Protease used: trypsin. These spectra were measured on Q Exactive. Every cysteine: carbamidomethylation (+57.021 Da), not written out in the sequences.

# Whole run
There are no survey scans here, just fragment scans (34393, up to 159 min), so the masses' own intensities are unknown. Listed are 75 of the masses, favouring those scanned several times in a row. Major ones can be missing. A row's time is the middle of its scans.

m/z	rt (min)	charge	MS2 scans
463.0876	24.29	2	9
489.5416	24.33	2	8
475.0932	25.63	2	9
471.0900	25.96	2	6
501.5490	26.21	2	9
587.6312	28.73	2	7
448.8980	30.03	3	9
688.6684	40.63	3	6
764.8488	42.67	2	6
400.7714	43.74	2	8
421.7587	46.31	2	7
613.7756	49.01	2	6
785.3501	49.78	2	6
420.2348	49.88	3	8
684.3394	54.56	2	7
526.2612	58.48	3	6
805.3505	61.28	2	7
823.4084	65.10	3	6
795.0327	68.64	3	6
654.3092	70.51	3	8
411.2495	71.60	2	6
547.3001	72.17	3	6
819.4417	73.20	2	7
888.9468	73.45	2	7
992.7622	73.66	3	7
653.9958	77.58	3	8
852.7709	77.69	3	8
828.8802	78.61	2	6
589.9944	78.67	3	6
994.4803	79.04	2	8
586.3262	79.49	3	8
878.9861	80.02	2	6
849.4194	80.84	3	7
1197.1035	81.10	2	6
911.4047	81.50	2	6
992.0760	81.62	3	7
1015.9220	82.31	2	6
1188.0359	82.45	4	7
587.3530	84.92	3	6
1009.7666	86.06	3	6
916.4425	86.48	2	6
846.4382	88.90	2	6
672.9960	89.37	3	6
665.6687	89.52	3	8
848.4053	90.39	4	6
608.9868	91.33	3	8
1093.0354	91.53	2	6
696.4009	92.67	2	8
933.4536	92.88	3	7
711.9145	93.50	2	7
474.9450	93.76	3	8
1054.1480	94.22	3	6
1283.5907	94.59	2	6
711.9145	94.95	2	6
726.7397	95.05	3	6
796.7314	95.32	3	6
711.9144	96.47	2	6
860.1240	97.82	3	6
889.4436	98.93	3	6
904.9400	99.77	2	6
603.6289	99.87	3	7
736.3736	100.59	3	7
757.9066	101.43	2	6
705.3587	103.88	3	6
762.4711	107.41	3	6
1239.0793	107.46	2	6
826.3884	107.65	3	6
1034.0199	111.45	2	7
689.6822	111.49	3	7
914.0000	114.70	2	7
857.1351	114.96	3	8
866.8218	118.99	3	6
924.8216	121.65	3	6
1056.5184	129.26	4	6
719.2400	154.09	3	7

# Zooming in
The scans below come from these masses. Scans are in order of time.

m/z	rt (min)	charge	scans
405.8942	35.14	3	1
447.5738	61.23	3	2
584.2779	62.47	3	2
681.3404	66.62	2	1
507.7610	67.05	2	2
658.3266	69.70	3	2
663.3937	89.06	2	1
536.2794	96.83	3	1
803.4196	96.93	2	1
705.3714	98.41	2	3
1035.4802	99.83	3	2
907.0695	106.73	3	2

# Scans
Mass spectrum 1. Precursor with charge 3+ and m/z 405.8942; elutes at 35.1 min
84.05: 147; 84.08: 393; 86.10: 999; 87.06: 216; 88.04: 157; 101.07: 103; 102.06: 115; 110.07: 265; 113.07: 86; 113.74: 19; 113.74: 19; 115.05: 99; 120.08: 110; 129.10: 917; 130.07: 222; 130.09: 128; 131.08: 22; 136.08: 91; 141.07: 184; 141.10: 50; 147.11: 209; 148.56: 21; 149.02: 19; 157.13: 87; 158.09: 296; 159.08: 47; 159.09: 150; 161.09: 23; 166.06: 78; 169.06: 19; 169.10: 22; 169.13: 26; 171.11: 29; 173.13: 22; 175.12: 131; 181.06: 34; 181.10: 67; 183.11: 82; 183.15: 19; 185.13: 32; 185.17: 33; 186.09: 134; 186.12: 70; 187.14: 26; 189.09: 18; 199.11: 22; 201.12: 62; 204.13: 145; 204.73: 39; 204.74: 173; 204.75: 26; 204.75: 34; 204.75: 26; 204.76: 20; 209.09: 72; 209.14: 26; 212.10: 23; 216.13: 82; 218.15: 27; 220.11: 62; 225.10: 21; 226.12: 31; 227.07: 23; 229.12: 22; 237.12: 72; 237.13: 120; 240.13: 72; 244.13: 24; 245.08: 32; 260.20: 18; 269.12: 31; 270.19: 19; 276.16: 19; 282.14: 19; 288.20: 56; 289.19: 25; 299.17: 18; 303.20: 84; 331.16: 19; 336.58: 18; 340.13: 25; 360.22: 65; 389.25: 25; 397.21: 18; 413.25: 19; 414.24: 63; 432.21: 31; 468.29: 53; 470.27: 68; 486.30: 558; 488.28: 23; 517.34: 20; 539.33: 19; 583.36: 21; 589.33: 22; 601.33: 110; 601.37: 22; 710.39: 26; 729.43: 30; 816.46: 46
Peak labels:
175.12	y1
288.20	y2
389.25	y3
486.30	y4
601.33	y5
729.43	y6
816.46	y7
186.09	b2
299.17	b3
270.19	y2-H2O
186.12	y3-H2O++
468.29	y4-H2O
169.06	b2-NH3
282.14	b3-NH3
87.06	a1
158.09	a2
331.16	internal SKD
432.21	internal TSKD
84.08	imm K-NH3
86.10	imm L/I
88.04	imm D
Candidate peptides:
* NALTSKDPTIR (prob. 0.99)

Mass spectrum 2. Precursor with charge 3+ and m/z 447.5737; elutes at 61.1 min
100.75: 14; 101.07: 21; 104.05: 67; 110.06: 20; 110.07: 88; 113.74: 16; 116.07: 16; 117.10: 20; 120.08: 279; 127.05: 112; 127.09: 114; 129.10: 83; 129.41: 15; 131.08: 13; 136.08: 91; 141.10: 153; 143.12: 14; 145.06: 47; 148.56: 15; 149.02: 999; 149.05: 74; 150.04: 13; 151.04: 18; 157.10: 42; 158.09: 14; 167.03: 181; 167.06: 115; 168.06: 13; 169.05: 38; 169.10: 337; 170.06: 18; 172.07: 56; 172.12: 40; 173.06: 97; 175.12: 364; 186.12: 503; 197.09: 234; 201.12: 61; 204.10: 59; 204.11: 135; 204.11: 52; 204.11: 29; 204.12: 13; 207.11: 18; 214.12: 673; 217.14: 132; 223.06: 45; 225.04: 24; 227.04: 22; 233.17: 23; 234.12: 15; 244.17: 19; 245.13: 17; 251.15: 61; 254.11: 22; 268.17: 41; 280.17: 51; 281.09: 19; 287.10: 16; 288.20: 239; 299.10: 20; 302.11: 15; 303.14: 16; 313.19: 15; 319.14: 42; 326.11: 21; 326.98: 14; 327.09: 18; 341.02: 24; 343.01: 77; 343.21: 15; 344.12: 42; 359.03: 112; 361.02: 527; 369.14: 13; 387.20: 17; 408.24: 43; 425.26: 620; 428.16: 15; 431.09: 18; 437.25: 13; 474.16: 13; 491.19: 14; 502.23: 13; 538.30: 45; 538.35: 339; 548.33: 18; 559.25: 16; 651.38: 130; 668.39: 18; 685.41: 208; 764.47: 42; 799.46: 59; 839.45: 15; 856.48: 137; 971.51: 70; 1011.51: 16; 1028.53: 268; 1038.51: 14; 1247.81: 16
Peak labels:
175.12	y1
288.20	y2
425.26	y3
538.35	y4
685.41	y5
343.21	y5++
799.46	y6
856.48	y7
971.51	y8
1028.53	y9
214.12	b2
313.19	b3
158.09	y1-NH3
408.24	y3-NH3
668.39	y5-NH3
839.45	y7-NH3
1011.51	y9-NH3
197.09	b2-NH3
186.12	a2
129.10	internal VG-CO
145.06	internal GD-CO
157.10	internal VG
172.07	internal GN
173.06	internal GD
251.15	internal IH
287.10	internal DGN
319.14	internal GNF
344.12	internal GDGN
110.07	imm H
120.08	imm F
Candidate peptides:
* VNVGDGNFIHLR (prob. 0.99)

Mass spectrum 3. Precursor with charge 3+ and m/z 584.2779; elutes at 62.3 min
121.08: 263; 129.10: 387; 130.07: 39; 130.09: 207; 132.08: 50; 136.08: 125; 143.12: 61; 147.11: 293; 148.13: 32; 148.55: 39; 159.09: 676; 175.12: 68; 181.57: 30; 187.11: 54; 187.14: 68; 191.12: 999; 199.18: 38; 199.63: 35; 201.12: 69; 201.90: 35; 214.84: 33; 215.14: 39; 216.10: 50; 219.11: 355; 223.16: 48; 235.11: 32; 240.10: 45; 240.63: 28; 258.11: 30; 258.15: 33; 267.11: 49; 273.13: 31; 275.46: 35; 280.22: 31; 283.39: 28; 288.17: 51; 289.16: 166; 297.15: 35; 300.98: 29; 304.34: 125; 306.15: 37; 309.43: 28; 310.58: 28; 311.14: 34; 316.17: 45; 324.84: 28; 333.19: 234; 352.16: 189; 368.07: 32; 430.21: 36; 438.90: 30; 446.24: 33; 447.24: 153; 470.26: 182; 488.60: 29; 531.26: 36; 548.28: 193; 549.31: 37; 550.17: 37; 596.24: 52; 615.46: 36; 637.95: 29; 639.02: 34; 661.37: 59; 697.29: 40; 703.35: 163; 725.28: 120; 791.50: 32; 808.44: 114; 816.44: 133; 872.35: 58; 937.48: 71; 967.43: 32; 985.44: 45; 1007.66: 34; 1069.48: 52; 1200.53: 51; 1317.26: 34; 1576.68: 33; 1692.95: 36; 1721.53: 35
Peak labels:
147.11	y1
333.19	y2
447.24	y3
548.28	y4
661.37	y5
808.44	y6
937.48	y7
219.11	b2
306.15	b3
129.10	y1-H2O
130.09	y1-NH3
316.17	y2-NH3
430.21	y3-NH3
531.26	y4-NH3
191.12	a2
187.14	internal IT-CO
215.14	internal IT
216.10	internal TN
240.10	internal QE-H2O
258.11	internal QE
267.11	internal EH
159.09	imm W
Candidate peptides:
* FASNQEHEFITNWK (prob. 0.99)

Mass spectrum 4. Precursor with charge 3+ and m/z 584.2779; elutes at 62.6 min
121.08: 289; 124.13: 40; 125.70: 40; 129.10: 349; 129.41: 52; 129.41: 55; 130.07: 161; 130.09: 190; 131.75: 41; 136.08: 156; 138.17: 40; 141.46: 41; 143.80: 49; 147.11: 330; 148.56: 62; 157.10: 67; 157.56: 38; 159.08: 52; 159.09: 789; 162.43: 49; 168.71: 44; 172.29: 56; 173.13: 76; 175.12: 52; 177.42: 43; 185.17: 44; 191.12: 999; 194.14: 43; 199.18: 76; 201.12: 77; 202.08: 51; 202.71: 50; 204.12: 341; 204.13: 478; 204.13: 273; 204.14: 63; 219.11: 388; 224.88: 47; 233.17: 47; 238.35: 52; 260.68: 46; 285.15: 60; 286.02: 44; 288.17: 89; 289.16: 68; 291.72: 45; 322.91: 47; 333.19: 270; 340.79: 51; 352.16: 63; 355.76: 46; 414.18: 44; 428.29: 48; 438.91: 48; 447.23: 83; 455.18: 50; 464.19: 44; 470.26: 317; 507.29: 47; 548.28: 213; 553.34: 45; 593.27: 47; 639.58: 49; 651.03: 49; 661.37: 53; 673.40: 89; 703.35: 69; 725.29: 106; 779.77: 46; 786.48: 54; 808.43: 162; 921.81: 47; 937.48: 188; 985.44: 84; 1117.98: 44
The same precursor as scan 3 and at about the same time. The peaks in common include that scan's b2, y1, y2, y3, y4, y5, y6 and y7.
Peak labels:
147.11	y1
333.19	y2
447.23	y3
548.28	y4
661.37	y5
808.43	y6
937.48	y7
219.11	b2
129.10	y1-H2O
130.09	y1-NH3
593.27	b10-H2O++
191.12	a2
159.08	internal AS
202.08	internal SN
414.18	internal HEF
159.09	imm W
Candidate peptides:
* FASNQEHEFITNWK (prob. 0.99)

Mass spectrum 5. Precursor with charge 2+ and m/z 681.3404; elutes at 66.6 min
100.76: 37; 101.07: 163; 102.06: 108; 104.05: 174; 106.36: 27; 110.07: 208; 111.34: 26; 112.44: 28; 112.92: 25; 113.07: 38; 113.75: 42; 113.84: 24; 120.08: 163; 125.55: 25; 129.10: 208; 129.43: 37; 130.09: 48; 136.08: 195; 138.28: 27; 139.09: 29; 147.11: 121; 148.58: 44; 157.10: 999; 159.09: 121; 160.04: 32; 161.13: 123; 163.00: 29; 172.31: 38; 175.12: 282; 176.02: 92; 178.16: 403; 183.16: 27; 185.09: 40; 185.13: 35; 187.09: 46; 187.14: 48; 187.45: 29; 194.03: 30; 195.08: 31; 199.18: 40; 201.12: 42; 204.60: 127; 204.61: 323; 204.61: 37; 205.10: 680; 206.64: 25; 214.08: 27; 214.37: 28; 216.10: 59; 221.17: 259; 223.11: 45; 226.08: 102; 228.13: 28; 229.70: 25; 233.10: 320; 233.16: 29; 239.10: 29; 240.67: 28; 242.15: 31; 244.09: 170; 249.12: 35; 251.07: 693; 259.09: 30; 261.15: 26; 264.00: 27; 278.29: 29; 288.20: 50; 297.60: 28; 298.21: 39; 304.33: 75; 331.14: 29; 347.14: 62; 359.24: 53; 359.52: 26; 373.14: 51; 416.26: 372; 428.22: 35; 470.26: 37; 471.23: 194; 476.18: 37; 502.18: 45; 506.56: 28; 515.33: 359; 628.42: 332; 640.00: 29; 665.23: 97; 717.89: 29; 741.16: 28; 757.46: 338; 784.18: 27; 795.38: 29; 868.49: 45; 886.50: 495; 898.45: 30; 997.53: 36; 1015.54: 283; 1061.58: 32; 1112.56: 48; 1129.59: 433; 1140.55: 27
Peak labels:
175.12	y1
288.20	y2
359.24	y3
416.26	y4
515.33	y5
628.42	y6
757.46	y7
886.50	y8
1015.54	y9
1129.59	y10
233.10	b2
347.14	b3
476.18	b4
868.49	y8-H2O
997.53	y9-H2O
1112.56	y10-NH3
205.10	a2
228.13	internal VGA
242.15	internal GAI
373.14	internal NEE
502.18	internal NEEE
102.06	imm E
104.05	imm M
Candidate peptides:
* TMNEEELVGAIR (prob. 0.99)

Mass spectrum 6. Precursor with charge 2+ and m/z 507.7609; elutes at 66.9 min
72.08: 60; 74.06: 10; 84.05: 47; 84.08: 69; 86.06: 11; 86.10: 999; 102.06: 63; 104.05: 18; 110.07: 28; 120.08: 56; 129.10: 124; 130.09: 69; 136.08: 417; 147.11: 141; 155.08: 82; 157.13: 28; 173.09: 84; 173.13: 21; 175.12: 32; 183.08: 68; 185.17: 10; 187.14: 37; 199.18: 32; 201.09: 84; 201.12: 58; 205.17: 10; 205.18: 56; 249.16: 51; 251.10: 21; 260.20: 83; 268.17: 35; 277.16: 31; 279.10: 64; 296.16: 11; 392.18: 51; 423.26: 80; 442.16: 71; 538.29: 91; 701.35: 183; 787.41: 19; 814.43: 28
Peak labels:
147.11	y1
260.20	y2
423.26	y3
538.29	y4
701.35	y5
814.43	y6
201.09	b2
129.10	y1-H2O
130.09	y1-NH3
183.08	b2-H2O
296.16	b3-H2O
102.06	a1
173.09	a2
249.16	internal IY-CO
251.10	internal YD-CO
277.16	internal IY
279.10	internal YD
392.18	internal IYD
442.16	internal YDY
84.05	imm E-H2O
84.08	imm K-NH3
86.10	imm L/I
136.08	imm Y
Candidate peptides:
* EAIYDYLK (prob. 0.99)

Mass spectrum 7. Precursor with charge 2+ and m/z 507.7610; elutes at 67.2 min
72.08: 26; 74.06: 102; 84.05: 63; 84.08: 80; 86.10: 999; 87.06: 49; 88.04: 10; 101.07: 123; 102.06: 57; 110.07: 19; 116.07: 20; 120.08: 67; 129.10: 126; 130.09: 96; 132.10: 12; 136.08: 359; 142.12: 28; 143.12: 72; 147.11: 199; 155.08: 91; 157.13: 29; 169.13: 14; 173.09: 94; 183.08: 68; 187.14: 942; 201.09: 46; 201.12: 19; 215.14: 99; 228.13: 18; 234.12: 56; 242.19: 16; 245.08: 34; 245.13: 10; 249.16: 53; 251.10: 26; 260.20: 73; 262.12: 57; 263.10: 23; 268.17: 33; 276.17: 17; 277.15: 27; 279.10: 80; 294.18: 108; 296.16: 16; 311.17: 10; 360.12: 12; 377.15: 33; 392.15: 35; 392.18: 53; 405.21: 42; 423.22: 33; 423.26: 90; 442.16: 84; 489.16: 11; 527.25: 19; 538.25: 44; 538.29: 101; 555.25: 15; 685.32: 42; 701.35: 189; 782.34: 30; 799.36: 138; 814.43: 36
Same precursor as scan 6 and at about the same time. Shared peaks include scan 6's b2, y1, y2, y3, y4, y5 and y6.
Peak labels:
147.11	y1
260.20	y2
423.26	y3
538.29	y4
701.35	y5
814.43	y6
201.09	b2
129.10	y1-H2O
130.09	y1-NH3
242.19	y2-H2O
183.08	b2-H2O
296.16	b3-H2O
102.06	a1
173.09	a2
249.16	internal IY-CO
251.10	internal YD-CO
277.15	internal IY
279.10	internal YD
392.18	internal IYD
442.16	internal YDY
555.25	internal IYDY
84.05	imm E-H2O
84.08	imm K-NH3
86.10	imm L/I
88.04	imm D
136.08	imm Y
Candidate peptides:
* EAIYDYLK (prob. 0.99)
Looks chimeric with: TLNFDEFK/2 at m/z 507.25, with b2 215.14, y2 294.18, y3 423.22, y4 538.25, y5 685.32, y6 799.36

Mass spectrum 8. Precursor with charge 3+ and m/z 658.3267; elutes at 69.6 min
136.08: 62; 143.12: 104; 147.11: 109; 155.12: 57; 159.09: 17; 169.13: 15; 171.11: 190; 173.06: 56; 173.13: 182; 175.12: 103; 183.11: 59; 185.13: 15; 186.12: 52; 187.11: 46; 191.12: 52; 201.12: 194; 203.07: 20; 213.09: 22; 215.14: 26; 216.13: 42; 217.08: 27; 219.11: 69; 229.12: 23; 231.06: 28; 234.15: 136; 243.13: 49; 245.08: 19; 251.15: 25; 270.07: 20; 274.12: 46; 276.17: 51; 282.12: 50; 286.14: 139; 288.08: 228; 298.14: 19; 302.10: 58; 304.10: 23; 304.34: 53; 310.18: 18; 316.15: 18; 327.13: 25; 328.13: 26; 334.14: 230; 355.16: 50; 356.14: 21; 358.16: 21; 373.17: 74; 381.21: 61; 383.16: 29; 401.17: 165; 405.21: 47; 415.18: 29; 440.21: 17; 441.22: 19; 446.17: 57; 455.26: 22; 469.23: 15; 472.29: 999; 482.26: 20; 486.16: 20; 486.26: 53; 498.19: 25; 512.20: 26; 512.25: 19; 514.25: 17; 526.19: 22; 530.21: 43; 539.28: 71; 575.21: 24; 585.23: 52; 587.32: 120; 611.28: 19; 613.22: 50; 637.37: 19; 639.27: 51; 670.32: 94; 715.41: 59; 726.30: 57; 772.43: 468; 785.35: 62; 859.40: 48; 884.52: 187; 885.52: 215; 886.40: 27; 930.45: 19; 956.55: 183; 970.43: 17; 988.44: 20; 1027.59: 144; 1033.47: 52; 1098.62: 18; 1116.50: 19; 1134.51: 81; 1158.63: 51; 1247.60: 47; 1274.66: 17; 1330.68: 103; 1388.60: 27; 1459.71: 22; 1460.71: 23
Peak labels:
175.12	y1
276.17	y2
472.29	y4
587.32	y5
715.41	y6
772.43	y7
885.52	y8
956.55	y9
1027.59	y10
1158.63	y11
1330.68	y13
1459.71	y14
930.45	y18++
171.11	b2
286.14	b3
401.17	b4
514.25	b5
455.26	y4-NH3
383.16	b4-H2O
143.12	a2
373.17	a4
486.26	a5
173.06	internal GD
173.13	internal VT-CO
183.11	internal VT-H2O
185.13	internal AI
186.12	internal GK
201.12	internal VT
203.07	internal DD-CO
213.09	internal DP
215.14	internal LE-CO
229.12	internal DL
231.06	internal DD
243.13	internal LE
274.12	internal MAA
288.08	internal GDD
302.10	internal EGD
304.10	internal GDM
358.16	internal DLE
415.18	internal DLEG
1460.71	y14 isotope
Candidate peptides:
* IGDDLEGDMAAIGKDPVTR (prob. 0.99)

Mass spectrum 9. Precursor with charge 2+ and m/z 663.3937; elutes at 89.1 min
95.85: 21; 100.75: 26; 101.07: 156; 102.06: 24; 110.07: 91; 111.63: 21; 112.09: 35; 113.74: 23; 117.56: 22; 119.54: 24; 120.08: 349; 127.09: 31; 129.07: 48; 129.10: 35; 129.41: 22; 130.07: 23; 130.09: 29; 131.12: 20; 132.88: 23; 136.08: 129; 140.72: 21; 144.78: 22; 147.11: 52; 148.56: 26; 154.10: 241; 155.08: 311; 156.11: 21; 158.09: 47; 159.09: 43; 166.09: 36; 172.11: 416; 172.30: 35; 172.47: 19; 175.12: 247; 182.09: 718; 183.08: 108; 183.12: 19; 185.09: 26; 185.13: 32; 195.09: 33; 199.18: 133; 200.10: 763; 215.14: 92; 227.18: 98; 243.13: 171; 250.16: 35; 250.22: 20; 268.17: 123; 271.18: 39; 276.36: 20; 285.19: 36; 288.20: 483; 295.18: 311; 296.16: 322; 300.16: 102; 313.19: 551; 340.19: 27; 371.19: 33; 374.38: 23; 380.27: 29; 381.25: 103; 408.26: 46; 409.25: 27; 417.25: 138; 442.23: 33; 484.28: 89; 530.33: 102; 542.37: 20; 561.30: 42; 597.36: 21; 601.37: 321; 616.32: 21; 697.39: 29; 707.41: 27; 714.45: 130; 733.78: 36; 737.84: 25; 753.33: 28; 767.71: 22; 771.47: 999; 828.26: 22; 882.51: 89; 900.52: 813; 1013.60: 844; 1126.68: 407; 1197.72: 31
Peak labels:
175.12	y1
288.20	y2
417.25	y3
530.33	y4
601.37	y5
714.45	y6
771.47	y7
900.52	y8
1013.60	y9
1126.68	y10
1197.72	y11
200.10	b2
313.19	b3
158.09	y1-NH3
271.18	y2-NH3
882.51	y8-H2O
182.09	b2-H2O
183.08	b2-NH3
295.18	b3-H2O
296.16	b3-NH3
408.26	b4-H2O
409.25	b4-NH3
707.41	b7-H2O
101.07	a1
172.11	a2
285.19	a3
185.13	internal AI
199.18	internal IL-CO
215.14	internal LE-CO
227.18	internal IL
243.13	internal LE
300.16	internal LEG
371.19	internal EGLA
102.06	imm E
112.09	imm R-NH3
Candidate peptides:
* QAILEGLAIELR (prob. 0.99)

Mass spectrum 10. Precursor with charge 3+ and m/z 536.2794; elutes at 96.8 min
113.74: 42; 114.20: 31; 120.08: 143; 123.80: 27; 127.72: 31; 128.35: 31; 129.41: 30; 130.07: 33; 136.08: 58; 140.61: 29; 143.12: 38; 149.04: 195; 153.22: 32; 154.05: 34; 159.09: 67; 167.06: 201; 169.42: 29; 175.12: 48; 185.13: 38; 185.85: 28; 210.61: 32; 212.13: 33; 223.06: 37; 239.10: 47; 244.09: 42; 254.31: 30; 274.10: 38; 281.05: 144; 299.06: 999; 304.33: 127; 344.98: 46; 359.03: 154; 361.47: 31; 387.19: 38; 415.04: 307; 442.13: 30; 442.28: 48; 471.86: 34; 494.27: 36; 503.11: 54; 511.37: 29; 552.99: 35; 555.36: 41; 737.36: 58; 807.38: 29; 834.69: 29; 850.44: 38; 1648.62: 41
Peak labels:
175.12	y1
212.13	y3++
494.27	y4
737.36	y6
850.44	y7
274.10	b3
387.19	b4
120.08	imm F
159.09	imm W
Candidate peptides:
* SEGIIWALDQATFR (prob. 0.90)

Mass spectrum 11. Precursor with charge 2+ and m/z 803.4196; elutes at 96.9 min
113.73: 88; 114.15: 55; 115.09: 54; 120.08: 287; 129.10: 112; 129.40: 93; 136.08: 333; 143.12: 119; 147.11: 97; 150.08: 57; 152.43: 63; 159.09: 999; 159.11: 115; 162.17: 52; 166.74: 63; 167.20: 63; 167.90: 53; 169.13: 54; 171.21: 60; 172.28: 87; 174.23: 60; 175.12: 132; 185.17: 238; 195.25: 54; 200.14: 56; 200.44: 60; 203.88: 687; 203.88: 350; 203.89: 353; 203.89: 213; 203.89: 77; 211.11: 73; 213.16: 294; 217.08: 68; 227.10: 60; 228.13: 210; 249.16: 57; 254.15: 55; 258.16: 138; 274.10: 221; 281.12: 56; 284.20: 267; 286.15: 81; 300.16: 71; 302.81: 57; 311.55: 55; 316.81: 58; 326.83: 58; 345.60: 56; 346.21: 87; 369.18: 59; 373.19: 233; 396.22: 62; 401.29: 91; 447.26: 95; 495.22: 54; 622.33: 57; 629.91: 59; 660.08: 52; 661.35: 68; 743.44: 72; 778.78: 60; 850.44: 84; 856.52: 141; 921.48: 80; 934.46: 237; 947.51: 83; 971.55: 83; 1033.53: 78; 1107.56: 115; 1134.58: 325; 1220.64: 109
Peak labels:
147.11	y1
346.21	y4
447.26	y5
661.35	y7
934.46	y9
1033.53	y10
1134.58	y11
373.19	b3
129.10	y1-H2O
159.11	a2
159.09	imm W
Candidate peptides:
* SVWVTVLCDVTAAGK (prob. 0.99)

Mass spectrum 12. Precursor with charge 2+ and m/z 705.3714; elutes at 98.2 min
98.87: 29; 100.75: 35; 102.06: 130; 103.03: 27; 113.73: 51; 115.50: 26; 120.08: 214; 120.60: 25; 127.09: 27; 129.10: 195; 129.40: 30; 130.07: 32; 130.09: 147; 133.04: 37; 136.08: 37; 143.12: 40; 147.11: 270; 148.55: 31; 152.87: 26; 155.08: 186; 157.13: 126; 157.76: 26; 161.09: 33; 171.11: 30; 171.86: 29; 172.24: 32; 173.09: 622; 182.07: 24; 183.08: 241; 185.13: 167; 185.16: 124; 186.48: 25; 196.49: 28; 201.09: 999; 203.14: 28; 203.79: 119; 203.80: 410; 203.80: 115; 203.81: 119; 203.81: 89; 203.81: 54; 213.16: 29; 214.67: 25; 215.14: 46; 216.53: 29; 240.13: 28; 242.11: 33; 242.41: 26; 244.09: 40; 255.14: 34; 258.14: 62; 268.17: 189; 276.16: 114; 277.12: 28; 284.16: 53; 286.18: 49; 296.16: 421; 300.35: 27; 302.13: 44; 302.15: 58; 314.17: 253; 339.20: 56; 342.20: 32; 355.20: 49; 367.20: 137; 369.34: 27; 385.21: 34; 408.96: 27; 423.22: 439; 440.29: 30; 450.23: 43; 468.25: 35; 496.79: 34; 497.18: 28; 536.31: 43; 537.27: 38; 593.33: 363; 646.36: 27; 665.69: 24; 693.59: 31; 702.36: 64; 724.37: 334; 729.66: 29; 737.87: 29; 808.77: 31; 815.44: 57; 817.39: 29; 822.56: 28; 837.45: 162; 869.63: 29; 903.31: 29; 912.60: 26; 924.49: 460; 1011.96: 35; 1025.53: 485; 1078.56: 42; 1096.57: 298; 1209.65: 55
Peak labels:
147.11	y1
276.16	y2
423.22	y3
536.31	y4
593.33	y5
724.37	y6
837.45	y7
924.49	y8
1025.53	y9
1096.57	y10
1209.65	y11
201.09	b2
314.17	b3
385.21	b4
129.10	y1-H2O
130.09	y1-NH3
258.14	y2-H2O
1078.56	y10-H2O
183.08	b2-H2O
296.16	b3-H2O
367.20	b4-H2O
468.25	b5-H2O
102.06	a1
173.09	a2
286.18	a3
143.12	internal GI-CO
157.13	internal AL-CO
171.11	internal GI
185.13	internal AL
277.12	internal FE
302.15	internal LMG
120.08	imm F
Candidate peptides:
* EALATSLMGIFEK (prob. 0.99)

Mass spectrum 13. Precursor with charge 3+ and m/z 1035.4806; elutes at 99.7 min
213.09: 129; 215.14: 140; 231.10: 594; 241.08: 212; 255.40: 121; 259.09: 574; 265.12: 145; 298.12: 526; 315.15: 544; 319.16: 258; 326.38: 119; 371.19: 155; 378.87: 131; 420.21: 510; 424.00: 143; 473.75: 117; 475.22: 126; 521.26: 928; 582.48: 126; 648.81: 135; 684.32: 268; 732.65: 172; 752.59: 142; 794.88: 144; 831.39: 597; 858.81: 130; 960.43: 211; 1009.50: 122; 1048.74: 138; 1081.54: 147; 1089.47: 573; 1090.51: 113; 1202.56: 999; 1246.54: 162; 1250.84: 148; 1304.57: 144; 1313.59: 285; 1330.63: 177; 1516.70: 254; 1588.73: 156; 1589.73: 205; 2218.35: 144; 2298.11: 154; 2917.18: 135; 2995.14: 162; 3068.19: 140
Peak labels:
319.16	y3
420.21	y4
521.26	y5
684.32	y6
831.39	y7
960.43	y8
1089.47	y9
1202.56	y10
1516.70	y12
259.09	b2
1246.54	b10
1588.73	b13
1313.59	y11-NH3
241.08	b2-H2O
231.10	a2
215.14	internal TL
265.12	internal YT
315.15	internal QW
371.19	internal QLE
475.22	internal PTFE
1589.73	b13 isotope
Candidate peptides:
* EEPMERPTFETLQWQLEEFYTTDGK (prob. 0.99)

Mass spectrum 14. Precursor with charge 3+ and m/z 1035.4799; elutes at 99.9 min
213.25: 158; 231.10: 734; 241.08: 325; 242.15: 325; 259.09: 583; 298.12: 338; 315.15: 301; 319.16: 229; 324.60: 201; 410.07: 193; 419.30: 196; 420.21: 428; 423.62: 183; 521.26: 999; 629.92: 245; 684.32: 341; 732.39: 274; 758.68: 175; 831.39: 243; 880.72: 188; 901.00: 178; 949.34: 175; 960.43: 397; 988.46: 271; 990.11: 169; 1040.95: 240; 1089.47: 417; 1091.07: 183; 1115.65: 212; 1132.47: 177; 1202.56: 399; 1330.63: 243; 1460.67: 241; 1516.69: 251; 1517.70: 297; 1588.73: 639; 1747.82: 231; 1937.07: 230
The same precursor as scan 13 and at about the same time. Shared peaks include that scan's y4, y5, y6, y7, y8, y9, y10 and y12.
Peak labels:
319.16	y3
420.21	y4
521.26	y5
684.32	y6
831.39	y7
960.43	y8
1089.47	y9
1202.56	y10
1516.69	y12
259.09	b2
1460.67	b12
1588.73	b13
241.08	b2-H2O
231.10	a2
242.15	internal LQ
315.15	internal QW
1517.70	y12 isotope
Candidate peptides:
* EEPMERPTFETLQWQLEEFYTTDGK (prob. 0.99)

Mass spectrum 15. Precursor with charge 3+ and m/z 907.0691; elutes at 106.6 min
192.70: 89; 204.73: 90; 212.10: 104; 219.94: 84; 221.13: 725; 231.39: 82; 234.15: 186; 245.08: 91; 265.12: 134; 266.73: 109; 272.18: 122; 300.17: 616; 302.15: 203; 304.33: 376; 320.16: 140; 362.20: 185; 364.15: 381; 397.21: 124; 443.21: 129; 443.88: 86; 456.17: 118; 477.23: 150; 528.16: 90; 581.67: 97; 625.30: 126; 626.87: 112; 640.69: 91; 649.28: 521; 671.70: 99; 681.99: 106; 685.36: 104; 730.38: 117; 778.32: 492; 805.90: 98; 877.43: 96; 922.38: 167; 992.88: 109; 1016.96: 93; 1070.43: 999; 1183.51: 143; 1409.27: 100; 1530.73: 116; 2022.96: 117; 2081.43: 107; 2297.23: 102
Peak labels:
234.15	y2
362.20	y3
477.23	y4
649.28	y6
778.32	y7
1070.43	y9
1183.51	y10
320.16	b3
877.43	b8
302.15	b3-H2O
730.38	b7-H2O
Candidate peptides:
* ATFVSELEQTEDWLYEEGDDQSK (prob. 0.90)

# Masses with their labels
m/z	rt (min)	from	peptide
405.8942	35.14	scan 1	NALTSKDPTIR
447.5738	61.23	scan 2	VNVGDGNFIHLR
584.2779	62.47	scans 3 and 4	FASNQEHEFITNWK
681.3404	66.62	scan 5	TMNEEELVGAIR
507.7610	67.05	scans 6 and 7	EAIYDYLK
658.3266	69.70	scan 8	IGDDLEGDMAAIGKDPVTR
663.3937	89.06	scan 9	QAILEGLAIELR
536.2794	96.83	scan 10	SEGIIWALDQATFR
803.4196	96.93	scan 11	SVWVTVLCDVTAAGK
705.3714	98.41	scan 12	EALATSLMGIFEK
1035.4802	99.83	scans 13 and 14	EEPMERPTFETLQWQLEEFYTTDGK
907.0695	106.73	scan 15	ATFVSELEQTEDWLYEEGDDQSK